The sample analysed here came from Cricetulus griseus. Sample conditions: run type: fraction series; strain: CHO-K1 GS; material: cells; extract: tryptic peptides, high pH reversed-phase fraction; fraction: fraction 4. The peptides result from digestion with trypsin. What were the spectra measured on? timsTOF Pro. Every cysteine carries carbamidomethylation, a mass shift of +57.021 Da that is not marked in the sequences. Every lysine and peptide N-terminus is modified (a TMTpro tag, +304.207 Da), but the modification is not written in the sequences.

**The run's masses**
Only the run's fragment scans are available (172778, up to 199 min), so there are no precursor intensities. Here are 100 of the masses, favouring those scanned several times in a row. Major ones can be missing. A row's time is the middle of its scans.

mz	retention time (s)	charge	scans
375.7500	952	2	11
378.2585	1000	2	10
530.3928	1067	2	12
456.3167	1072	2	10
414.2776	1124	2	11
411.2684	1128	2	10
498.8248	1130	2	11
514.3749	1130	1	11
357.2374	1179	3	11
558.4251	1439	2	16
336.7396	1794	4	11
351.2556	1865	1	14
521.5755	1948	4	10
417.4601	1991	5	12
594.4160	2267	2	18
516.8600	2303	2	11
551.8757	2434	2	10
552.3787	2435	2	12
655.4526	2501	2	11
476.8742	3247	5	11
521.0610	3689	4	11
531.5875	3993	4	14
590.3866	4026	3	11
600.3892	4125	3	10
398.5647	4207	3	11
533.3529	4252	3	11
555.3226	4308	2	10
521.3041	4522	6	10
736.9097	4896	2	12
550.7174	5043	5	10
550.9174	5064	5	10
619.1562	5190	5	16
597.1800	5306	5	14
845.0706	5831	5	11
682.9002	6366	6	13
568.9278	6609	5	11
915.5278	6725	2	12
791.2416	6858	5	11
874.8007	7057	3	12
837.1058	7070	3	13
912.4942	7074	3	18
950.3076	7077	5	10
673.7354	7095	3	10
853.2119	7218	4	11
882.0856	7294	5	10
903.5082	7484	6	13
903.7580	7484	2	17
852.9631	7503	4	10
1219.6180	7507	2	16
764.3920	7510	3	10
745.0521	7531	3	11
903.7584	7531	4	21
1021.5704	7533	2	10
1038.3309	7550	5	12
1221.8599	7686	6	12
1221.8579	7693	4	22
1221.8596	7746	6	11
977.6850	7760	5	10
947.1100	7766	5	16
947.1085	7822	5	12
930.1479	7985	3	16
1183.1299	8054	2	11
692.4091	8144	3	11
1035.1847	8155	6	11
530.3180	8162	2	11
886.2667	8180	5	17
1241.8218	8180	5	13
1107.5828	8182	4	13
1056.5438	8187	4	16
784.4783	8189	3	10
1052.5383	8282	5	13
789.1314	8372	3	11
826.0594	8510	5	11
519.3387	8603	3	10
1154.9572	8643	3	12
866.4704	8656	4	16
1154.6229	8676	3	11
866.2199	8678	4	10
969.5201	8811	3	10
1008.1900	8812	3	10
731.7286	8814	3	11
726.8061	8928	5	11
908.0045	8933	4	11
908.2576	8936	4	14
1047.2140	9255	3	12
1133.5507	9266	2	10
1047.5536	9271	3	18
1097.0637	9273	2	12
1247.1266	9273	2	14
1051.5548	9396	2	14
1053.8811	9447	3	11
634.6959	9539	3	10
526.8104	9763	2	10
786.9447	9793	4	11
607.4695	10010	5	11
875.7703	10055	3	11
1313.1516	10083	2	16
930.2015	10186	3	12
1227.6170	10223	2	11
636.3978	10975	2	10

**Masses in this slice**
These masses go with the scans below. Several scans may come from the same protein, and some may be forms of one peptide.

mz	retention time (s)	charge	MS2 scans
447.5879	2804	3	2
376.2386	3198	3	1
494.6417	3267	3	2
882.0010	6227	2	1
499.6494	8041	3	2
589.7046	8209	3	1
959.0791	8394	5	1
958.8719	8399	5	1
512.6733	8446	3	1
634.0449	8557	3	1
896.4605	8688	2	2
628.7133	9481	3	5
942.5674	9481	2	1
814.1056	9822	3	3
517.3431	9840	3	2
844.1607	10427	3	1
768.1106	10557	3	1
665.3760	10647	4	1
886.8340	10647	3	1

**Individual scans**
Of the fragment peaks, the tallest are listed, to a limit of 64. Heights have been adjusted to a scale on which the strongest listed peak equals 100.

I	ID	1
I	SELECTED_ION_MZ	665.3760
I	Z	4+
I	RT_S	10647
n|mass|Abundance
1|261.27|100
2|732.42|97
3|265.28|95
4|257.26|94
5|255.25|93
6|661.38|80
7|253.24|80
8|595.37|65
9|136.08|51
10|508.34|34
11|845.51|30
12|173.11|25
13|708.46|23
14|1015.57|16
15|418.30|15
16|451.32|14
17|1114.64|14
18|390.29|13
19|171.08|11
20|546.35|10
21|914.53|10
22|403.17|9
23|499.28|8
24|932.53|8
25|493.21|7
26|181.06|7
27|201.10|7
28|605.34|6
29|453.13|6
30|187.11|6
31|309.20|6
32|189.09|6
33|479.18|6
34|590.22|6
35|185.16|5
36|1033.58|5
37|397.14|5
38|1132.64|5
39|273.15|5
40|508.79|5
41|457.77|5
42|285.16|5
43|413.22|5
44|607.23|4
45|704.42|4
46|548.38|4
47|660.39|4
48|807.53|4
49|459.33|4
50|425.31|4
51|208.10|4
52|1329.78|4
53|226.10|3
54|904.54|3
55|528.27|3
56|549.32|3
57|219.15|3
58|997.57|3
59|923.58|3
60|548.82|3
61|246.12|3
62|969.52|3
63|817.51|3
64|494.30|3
Marked peaks:
y_1	451.32
y_2	508.34
y_3	595.37
y_4	708.46
y_5	807.53
b_1	418.30
b_2	546.35
b_3	661.38
b_4	732.42
b_5	845.51
b_6	932.53
b_7	1033.58
b_8	1132.64
y_6-H2O	904.54
b_6-H2O	914.53
b_7-H2O	1015.57
b_8-H2O	1114.64
a_4	704.42
a_5	817.51
imm(Y)	136.08
Peptide matches:
1. IQDALSTVLQYAEDVLSGK [high, 99%]

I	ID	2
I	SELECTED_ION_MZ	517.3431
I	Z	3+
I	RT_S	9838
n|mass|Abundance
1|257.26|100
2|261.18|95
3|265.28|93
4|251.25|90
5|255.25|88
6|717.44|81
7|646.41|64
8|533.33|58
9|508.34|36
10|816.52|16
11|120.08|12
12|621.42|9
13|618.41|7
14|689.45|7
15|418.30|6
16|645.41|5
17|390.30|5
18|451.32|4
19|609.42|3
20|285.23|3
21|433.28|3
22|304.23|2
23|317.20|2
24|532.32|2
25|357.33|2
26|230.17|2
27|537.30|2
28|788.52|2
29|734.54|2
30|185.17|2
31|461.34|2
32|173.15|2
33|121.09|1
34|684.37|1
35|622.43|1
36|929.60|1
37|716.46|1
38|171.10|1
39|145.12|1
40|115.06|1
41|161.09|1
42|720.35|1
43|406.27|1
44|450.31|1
Marked peaks:
y_1	451.32
y_2	508.34
y_3	621.42
b_1	418.30
b_2	533.33
b_3	646.41
b_4	717.44
b_5	816.52
b_6	929.60
a_1	390.30
a_3	618.41
a_4	689.45
a_5	788.52
Peptide matches:
1. IDLAVLLGK [high, 99%]

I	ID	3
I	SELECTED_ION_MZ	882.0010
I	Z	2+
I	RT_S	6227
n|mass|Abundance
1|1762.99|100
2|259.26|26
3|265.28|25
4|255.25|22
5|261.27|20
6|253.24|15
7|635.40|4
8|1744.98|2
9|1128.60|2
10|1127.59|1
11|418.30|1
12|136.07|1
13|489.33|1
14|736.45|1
Marked peaks:
y_3	635.40
y_4	736.45
y_9	1127.59
b_1	418.30
b_2	489.33
b_9	1128.60
parent	1762.99
Peptide matches:
1. LAFGGGGYTPSK [fairly high, 90%]

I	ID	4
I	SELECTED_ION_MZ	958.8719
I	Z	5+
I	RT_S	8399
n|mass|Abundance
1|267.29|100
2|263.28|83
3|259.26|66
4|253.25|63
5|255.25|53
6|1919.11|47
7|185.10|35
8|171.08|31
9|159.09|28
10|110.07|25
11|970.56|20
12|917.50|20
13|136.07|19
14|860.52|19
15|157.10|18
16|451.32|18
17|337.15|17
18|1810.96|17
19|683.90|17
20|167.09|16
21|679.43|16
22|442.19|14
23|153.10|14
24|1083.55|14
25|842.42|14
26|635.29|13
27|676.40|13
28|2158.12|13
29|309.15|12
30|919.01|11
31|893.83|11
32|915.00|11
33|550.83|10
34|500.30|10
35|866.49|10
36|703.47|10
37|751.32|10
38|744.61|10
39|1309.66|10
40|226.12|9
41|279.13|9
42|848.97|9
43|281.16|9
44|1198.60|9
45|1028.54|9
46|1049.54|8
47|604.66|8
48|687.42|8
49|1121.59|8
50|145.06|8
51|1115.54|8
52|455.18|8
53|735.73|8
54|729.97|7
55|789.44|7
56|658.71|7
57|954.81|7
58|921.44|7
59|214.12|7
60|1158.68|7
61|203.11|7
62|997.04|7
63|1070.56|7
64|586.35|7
Marked peaks: -
Peptide matches: no reliable match

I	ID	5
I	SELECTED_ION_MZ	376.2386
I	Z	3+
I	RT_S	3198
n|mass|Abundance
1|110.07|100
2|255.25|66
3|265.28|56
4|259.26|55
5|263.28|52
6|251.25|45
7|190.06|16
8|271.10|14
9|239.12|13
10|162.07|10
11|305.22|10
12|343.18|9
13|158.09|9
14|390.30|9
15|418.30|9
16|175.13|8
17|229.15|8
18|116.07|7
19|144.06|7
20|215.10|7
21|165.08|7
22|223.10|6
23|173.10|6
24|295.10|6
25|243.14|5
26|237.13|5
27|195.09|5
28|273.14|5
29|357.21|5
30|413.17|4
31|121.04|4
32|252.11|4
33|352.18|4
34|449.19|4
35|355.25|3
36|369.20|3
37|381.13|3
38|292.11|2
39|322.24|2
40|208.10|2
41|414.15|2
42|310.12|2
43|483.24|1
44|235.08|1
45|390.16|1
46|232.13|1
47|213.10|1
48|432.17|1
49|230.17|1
Marked peaks: -
Peptide matches: not identified

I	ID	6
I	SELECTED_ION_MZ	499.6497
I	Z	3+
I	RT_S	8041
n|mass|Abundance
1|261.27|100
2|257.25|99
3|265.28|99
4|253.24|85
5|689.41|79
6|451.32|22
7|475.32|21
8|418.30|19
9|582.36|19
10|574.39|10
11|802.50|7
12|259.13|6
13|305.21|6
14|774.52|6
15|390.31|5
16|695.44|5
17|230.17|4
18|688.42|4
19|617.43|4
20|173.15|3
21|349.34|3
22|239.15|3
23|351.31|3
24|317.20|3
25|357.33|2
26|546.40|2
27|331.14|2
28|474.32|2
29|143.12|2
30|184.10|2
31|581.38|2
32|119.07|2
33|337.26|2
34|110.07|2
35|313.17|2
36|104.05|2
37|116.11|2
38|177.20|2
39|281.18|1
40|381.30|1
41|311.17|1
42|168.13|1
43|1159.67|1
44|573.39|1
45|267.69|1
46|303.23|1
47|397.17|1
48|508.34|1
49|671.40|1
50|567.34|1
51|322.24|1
Marked peaks:
y_1	451.32
y_2	582.36
y_3	695.44
b_1	418.30
b_2	475.32
b_3	574.39
b_4	689.41
b_5	802.50
b_4-H2O	671.40
a_3	546.40
imm(M)	104.05
cleaved tag	305.21
Peptide matches:
1. IGVDLIMK [high, 99%]

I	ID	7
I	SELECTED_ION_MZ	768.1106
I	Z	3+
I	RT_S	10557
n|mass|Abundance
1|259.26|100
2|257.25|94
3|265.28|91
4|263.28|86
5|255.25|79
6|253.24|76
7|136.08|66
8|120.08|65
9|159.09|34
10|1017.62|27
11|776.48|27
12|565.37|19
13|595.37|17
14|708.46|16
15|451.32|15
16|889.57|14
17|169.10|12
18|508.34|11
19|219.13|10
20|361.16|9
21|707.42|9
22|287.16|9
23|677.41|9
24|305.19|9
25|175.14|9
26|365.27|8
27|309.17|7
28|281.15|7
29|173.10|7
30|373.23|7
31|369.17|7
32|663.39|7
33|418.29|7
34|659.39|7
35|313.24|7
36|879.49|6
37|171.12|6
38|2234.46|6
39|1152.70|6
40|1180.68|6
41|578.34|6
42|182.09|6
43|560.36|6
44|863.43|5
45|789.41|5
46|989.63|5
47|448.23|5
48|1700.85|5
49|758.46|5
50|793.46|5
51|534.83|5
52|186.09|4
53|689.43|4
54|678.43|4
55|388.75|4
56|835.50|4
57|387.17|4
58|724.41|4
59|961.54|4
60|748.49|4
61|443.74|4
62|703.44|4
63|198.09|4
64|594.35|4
Against scan 1, this peptide measures about 356.16 Da lighter. The peaks in common include scan 1's y_1, y_2, y_3 and y_4. Shifted by that mass: that scan's b_7 to 677.41 (b_4 here), b_8 to 776.48 (b_5 here).
Marked peaks:
y_1	451.32
y_2	508.34
y_3	595.37
y_4	708.46
b_4	677.41
b_5	776.48
b_6	889.57
b_7	1017.62
b_8	1180.68
y_3-NH3	578.34
b_5-H2O	758.46
a_5	748.49
a_7	989.63
a_8	1152.70
imm(Y)	136.08
Peptide matches:
1. ALSTVLQYAEDVLSGK [high, 99%]

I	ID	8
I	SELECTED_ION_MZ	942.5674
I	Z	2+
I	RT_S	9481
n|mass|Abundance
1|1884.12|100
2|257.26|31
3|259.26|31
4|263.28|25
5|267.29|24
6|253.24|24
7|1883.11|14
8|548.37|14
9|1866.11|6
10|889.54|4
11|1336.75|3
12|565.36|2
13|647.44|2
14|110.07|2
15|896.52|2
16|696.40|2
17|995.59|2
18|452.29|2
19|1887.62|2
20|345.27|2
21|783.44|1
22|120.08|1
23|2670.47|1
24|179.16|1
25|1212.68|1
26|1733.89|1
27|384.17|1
Marked peaks:
y_2	548.37
y_3	647.44
y_5	889.54
b_2	565.36
b_3	696.40
b_4	783.44
b_5	896.52
b_6	995.59
b_9	1336.75
parent	1884.12
imm(F)	120.08
Peptide matches:
1. FLMSLVNQVPK [fairly high, 90%]

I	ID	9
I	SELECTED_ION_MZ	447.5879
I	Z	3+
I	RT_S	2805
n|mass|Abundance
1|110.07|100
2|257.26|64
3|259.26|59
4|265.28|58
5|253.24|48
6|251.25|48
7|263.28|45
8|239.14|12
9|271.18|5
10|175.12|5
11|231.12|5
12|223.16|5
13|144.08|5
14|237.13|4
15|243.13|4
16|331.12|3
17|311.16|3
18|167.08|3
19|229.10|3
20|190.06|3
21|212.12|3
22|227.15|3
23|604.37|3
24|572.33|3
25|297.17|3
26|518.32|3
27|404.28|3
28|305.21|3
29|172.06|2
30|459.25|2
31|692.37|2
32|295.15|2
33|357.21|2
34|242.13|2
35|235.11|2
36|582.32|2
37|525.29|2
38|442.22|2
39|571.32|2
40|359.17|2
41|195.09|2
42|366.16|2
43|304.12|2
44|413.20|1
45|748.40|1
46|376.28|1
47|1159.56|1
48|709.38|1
Marked peaks:
y_1	175.12
y_3	459.25
y_4	572.33
y_5	709.38
b_1	404.28
b_2	518.32
y_2-NH3	295.15
y_3-NH3	442.22
y_5-NH3	692.37
a_1	376.28
a_3	604.37
imm(H)	110.07
cleaved tag	305.21
Peptide matches:
1. VNNHLFHR [high, 99%]

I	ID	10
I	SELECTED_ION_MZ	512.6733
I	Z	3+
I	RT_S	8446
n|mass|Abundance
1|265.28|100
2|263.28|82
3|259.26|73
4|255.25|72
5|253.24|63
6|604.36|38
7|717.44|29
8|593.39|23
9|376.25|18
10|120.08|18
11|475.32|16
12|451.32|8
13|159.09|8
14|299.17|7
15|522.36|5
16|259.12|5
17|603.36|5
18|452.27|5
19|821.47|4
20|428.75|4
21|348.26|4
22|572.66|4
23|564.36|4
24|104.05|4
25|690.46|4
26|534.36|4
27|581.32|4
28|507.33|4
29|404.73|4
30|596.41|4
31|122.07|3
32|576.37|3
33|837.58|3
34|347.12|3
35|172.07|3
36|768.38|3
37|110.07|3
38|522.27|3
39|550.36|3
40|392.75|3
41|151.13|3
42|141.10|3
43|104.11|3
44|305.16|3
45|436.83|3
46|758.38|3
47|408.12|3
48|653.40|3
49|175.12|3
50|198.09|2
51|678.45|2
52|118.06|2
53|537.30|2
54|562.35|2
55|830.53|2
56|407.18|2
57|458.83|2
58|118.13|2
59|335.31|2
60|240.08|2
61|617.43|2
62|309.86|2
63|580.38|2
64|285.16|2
Marked peaks:
y_1	451.32
y_2	522.36
y_3	593.39
b_1	376.25
b_2	475.32
b_3	604.36
b_4	717.44
b_5	830.53
a_1	348.26
a_3	576.37
Peptide matches:
1. AVELLLAAK [high, 99%]

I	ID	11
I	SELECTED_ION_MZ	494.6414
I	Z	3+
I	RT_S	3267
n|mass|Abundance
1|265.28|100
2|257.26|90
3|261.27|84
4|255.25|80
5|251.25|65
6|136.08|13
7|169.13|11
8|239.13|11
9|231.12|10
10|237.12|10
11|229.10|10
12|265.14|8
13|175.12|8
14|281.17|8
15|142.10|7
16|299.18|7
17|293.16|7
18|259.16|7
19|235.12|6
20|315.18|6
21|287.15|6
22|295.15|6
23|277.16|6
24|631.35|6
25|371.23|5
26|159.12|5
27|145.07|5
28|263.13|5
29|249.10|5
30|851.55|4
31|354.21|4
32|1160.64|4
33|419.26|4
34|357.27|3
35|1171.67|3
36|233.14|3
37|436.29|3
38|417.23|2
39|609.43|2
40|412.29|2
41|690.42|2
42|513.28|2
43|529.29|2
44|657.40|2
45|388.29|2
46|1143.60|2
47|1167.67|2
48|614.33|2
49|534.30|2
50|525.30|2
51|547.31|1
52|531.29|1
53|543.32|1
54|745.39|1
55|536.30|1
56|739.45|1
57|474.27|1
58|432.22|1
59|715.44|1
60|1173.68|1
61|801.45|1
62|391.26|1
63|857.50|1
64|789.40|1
Marked peaks:
y_1	175.12
y_3	371.23
y_4	534.30
y_5	631.35
b_1	419.26
b_2	851.55
y_3-NH3	354.21
y_5-NH3	614.33
a_1	391.26
imm(Y)	136.08
Peptide matches:
1. NKPYPVR [medium, 80%]

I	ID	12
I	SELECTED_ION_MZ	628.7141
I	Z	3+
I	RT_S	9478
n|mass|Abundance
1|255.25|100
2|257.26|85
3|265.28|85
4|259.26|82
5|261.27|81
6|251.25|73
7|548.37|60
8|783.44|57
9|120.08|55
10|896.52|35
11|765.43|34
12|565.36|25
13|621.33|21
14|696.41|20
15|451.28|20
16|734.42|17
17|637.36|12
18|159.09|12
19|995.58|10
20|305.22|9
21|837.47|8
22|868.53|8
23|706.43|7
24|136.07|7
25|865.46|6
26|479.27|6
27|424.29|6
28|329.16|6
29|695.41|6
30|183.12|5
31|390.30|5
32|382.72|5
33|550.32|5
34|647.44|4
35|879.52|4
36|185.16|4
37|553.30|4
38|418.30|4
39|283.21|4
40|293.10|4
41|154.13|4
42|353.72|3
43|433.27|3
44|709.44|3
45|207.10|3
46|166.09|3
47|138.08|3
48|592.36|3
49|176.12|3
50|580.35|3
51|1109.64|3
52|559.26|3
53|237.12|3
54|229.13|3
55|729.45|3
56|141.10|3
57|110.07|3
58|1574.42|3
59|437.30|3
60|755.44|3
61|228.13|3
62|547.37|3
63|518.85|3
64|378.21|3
Same neutral mass as scan 8, at another charge and at about the same time. Recurring here: that scan's b_2, b_3, b_4, b_5, b_6, y_2 and y_3.
Marked peaks:
y_2	548.37
y_3	647.44
b_2	565.36
b_3	696.41
b_4	783.44
b_5	896.52
b_6	995.58
b_7	1109.64
b_4-H2O	765.43
a_1	424.29
a_4	755.44
a_5	868.53
imm(F)	120.08
Peptide matches:
1. FLMSLVNQVPK [high, 99%]

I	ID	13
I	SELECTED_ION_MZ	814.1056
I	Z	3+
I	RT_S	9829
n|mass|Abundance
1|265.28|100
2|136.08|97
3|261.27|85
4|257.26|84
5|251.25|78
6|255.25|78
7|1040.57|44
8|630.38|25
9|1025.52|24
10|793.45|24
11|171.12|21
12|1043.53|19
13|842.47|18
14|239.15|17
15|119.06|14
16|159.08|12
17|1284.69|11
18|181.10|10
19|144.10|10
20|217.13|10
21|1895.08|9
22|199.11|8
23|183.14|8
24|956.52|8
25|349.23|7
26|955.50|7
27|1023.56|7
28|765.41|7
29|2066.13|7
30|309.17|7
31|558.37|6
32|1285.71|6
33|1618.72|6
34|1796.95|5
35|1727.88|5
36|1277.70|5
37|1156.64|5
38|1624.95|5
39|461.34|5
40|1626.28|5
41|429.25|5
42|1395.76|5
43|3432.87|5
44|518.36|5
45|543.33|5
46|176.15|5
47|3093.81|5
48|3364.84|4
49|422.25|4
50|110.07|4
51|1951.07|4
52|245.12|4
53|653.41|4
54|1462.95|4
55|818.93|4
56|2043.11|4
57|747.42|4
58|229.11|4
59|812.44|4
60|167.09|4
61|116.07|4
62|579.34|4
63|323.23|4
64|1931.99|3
Marked peaks:
y_5	543.33
y_8	842.47
y_10	1040.57
y_12	1284.69
b_3	630.38
b_4	793.45
b_5	956.52
b_6	1043.53
b_7	1156.64
b_13	1796.95
y_4-NH3	429.25
y_10-NH3	1023.56
b_6-H2O	1025.52
imm(Y)	136.08
Peptide matches:
1. PLDYYSIPFPTPTTPLTGR [high, 99%]

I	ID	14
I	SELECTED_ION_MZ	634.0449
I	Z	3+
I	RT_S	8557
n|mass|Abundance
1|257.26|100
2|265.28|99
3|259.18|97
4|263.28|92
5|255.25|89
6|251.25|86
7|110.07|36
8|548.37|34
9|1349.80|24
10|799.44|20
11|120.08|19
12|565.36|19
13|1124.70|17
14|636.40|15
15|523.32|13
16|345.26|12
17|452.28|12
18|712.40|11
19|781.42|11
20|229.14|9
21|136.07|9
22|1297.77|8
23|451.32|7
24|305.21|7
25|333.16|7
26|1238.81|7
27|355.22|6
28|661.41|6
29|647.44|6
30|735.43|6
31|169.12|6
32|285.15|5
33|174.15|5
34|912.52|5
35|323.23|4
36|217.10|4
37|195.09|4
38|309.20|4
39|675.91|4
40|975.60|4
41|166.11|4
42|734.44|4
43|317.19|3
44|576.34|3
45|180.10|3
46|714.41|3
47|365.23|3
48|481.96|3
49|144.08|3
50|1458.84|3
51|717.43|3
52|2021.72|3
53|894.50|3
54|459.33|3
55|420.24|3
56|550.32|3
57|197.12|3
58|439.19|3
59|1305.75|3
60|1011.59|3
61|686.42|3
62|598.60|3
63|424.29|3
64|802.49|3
Against scan 12, this peptide measures about 15.99 Da heavier. Recurring here: scan 12's b_2, y_2 and y_3. Moved by the same mass: that scan's b_3 to 712.40, b_4 to 799.44, b_5 to 912.52, b_6 to 1011.59.
Marked peaks:
y_1	451.32
y_2	548.37
y_3	647.44
b_1	452.28
b_2	565.36
b_3	712.40
b_4	799.44
b_5	912.52
b_6	1011.59
b_4-CH4SO	735.43
b_4-H2O	781.42
b_5-H2O	894.50
a_1	424.29
imm(F)	120.08
cleaved tag	305.21
Peptide matches:
1. FLM[Oxidation]SLVNQVPK [high, 99%]

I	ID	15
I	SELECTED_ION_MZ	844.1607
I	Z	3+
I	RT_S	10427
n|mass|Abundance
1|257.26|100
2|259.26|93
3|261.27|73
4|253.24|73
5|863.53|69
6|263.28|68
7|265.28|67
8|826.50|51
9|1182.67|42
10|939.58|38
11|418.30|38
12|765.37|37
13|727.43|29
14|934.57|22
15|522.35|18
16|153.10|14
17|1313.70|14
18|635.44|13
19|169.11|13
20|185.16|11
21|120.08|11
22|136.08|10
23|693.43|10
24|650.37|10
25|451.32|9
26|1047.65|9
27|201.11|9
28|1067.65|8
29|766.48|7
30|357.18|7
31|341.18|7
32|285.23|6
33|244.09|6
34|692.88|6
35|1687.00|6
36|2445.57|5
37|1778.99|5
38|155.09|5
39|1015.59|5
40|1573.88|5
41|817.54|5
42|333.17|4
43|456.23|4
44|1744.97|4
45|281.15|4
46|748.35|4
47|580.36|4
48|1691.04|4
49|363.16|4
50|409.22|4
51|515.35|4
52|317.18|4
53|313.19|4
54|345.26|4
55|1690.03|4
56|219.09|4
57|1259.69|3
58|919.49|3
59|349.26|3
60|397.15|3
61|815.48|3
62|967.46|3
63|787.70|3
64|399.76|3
Marked peaks:
y_1	451.32
y_2	522.35
y_3	635.44
y_4	766.48
y_5	863.53
y_6	934.57
y_7	1047.65
b_1	418.30
b_2	515.35
b_4	727.43
b_5	826.50
b_6	939.58
b_7	1067.65
b_8	1182.67
b_9	1313.70
y_12-H2O	1573.88
int. LQD	357.18
Peptide matches:
1. IPPDVLQDMAVIAPMLAK [high, 99%]

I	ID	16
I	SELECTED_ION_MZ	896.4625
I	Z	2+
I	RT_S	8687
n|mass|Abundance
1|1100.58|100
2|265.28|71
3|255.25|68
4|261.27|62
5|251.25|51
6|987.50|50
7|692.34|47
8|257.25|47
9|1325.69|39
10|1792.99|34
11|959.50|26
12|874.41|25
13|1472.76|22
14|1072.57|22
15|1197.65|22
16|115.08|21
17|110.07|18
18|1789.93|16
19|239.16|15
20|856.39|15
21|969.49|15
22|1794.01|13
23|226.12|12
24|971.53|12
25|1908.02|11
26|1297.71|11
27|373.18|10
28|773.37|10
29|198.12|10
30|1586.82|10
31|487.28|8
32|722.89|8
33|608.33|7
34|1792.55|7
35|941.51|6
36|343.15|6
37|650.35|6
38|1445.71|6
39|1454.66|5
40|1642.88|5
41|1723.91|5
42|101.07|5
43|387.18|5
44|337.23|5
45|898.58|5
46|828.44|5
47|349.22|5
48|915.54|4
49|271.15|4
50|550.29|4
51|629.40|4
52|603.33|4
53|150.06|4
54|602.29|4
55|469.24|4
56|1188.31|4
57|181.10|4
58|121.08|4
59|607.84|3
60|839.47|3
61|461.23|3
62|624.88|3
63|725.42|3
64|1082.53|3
Marked peaks:
y_1	150.06
y_6	692.34
b_2	602.29
b_4	773.37
b_5	874.41
b_6	987.50
b_7	1100.58
b_8	1197.65
b_9	1325.69
b_10	1472.76
b_12	1642.88
b_5-H2O	856.39
b_6-H2O	969.49
a_6	959.50
int. PQF	373.18
imm(Q)	101.07
imm(H)	110.07
Peptide matches:
1. CHGNTLLPQFLGM [high, 99%]

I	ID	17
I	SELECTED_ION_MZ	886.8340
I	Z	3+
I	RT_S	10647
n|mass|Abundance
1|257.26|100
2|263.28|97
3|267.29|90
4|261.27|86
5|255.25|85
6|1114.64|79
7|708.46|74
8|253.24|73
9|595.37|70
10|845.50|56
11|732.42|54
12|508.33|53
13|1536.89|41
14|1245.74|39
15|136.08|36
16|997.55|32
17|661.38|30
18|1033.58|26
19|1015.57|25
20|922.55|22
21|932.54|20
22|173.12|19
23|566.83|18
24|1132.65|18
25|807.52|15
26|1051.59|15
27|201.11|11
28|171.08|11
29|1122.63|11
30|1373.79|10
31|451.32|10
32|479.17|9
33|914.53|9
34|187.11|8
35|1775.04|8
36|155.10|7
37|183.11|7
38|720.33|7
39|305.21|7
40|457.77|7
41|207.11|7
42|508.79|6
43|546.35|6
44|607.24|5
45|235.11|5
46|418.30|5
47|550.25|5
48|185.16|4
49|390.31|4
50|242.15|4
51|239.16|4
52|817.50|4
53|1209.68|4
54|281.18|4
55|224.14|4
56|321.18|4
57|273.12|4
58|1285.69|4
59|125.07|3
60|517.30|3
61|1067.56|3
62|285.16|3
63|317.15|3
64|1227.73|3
The same neutral mass as scan 1, at another charge and at about the same time. Recurring here: scan 1's b_5, b_6, b_7, b_8, y_1, y_3, y_4 and y_5.
Marked peaks:
y_1	451.32
y_3	595.37
y_4	708.46
y_5	807.52
y_6	922.55
y_7	1051.59
y_8	1122.63
y_9	1285.69
b_1	418.30
b_2	546.35
b_3	661.38
b_4	732.42
b_5	845.50
b_6	932.54
b_7	1033.58
b_8	1132.65
b_9	1245.74
b_10	1373.79
y_7-H2O^2	517.30
b_6-H2O	914.53
b_7-H2O	1015.57
b_8-H2O	1114.64
b_9-H2O	1227.73
a_5	817.50
int. YA-CO	207.11
int. YA	235.11
int. LQ	242.15
int. YAED	479.17
imm(Y)	136.08
cleaved tag	305.21
Peptide matches:
1. IQDALSTVLQYAEDVLSGK [high, 99%]

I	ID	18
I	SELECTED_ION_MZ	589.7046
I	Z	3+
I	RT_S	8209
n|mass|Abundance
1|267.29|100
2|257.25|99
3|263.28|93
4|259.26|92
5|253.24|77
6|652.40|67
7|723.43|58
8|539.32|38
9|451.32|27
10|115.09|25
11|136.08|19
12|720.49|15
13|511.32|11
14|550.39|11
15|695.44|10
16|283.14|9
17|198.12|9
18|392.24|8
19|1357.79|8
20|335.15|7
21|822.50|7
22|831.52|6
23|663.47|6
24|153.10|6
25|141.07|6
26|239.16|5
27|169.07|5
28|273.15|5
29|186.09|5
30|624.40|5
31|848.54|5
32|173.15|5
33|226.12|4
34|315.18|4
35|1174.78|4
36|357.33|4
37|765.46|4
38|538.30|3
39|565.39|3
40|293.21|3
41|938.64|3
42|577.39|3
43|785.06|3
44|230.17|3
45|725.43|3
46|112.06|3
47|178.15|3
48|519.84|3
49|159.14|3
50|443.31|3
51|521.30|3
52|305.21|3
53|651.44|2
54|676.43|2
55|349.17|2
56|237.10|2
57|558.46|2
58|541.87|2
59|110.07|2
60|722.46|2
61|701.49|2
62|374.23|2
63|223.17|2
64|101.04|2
Marked peaks:
y_1	451.32
y_2	550.39
y_3	663.47
y_4	720.49
y_5	848.54
b_1	392.24
b_2	539.32
b_3	652.40
b_4	723.43
b_5	822.50
y_5-NH3	831.52
b_2-H2O	521.30
a_2	511.32
a_3	624.40
a_4	695.44
int. PQG	283.14
cleaved tag	305.21
Peptide matches:
1. SFLAVPQGLVK [high, 99%]

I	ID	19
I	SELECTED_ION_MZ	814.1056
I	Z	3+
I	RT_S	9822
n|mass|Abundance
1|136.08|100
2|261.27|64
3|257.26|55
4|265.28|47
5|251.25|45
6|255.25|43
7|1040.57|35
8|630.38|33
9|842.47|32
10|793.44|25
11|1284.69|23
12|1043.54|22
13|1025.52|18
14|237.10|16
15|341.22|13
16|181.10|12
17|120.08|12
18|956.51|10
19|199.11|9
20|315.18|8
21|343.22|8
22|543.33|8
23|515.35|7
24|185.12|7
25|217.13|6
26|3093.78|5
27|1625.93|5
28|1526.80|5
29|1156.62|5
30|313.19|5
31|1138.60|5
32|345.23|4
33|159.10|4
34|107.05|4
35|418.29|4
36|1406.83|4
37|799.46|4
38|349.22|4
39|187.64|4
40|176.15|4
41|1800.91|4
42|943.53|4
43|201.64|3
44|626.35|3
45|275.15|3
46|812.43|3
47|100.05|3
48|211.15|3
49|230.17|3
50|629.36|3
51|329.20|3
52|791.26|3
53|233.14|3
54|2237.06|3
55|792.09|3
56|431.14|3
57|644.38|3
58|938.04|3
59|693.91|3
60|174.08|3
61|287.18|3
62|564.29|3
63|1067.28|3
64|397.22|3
Same precursor as scan 13 and at about the same time. The peaks in common include that scan's b_4, b_5, b_6, b_7, y_5, y_8, y_10 and y_12.
Marked peaks:
y_5	543.33
y_6	644.38
y_8	842.47
y_9	943.53
y_10	1040.57
y_12	1284.69
b_2	515.35
b_3	630.38
b_4	793.44
b_5	956.51
b_6	1043.54
b_7	1156.62
y_3-H2O	315.18
y_6-H2O	626.35
b_6-H2O	1025.52
b_7-H2O	1138.60
int. PT	199.11
int. IP	211.15
imm(F)	120.08
imm(Y)	136.08
Peptide matches:
1. PLDYYSIPFPTPTTPLTGR [high, 99%]

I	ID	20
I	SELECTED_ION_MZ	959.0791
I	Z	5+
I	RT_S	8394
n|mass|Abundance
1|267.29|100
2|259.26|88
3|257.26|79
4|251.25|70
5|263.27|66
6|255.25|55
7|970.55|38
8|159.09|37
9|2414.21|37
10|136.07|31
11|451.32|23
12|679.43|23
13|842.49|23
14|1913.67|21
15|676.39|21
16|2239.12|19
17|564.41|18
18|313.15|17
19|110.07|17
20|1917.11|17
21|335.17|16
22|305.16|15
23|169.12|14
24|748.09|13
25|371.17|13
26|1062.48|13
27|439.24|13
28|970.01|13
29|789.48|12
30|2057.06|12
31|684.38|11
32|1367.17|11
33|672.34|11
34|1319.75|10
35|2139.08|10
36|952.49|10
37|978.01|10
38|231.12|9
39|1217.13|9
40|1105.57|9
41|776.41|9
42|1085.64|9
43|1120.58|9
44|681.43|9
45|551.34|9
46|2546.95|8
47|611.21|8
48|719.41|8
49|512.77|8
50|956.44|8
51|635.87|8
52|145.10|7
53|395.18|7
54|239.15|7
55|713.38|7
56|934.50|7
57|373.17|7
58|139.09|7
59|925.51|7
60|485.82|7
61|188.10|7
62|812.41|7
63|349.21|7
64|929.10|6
Marked peaks:
y_1	451.32
y_2	564.41
y_3	679.43
y_4	842.49
y_5	970.55
b_4	676.39
b_5	789.48
b_16^2	934.50
b_17^2	978.01
b_24^2	1367.17
b_16-H2O^2	925.51
b_19-H2O	2139.08
b_20-H2O^2	1120.58
b_22-H2O	2414.21
imm(H)	110.07
imm(Y)	136.07
imm(W)	159.09
Peptide matches:
1. TAQALAQLAAQHSQSGSTTTSSWDMGSTTQSPSLVQYDLK [fairly high, 90%]

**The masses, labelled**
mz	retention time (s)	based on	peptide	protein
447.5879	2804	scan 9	VNNHLFHR	Pip4k2c
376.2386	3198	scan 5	unknown	-
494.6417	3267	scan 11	NKPYPVR (uncertain)	Lman1, if the peptide is right
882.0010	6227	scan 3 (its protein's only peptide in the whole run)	LAFGGGGYTPSK	Dhrs9 (rests on one peptide)
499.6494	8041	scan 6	IGVDLIMK	Eif3f
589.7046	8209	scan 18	SFLAVPQGLVK	Glmn
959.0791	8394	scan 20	TAQALAQLAAQHSQSGSTTTSSWDMGSTTQSPSLVQYDLK	Ubap2l
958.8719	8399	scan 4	unknown	-
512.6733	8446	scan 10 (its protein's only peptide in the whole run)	AVELLLAAK	Ift140 (rests on one peptide)
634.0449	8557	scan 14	FLM[Oxidation]SLVNQVPK	Eif3f
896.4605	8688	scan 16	CHGNTLLPQFLGM	Pip4k2c
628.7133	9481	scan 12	FLMSLVNQVPK	Eif3f
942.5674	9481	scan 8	FLMSLVNQVPK	Eif3f
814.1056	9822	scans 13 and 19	PLDYYSIPFPTPTTPLTGR	Ubap2l
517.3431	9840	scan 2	IDLAVLLGK	Ubap2l
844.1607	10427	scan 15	IPPDVLQDMAVIAPMLAK	Protein-tyrosine sulfotransferase (A0A061I3E6)
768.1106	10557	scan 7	ALSTVLQYAEDVLSGK	Eif3f
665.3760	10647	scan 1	IQDALSTVLQYAEDVLSGK	Eif3f
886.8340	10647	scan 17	IQDALSTVLQYAEDVLSGK	Eif3f

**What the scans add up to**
- Scans 1, 6, 7, 8, 12, 14 and 17: 4 peptides of Eukaryotic translation initiation factor 3 subunit F (Eif3f, A0A8C2LP68). These scans cover residues 252-259, 284-302 and 312-322 of its 362 residues.
- Scans 2, 13, 19 and 20: 3 peptides of Ubiquitin-associated protein 2-like isoform X29 (Ubap2l, A0A9J7JBD5). These scans cover residues 313-321, 399-438 and 862-880 of its 1135 residues.
- Scans 9 and 16: 2 peptides of Phosphatidylinositol 5-phosphate 4-kinase type-2 gamma (Pip4k2c, A0A3L7IHK6). These scans cover residues 84-91 and 176-188 of its 421 residues.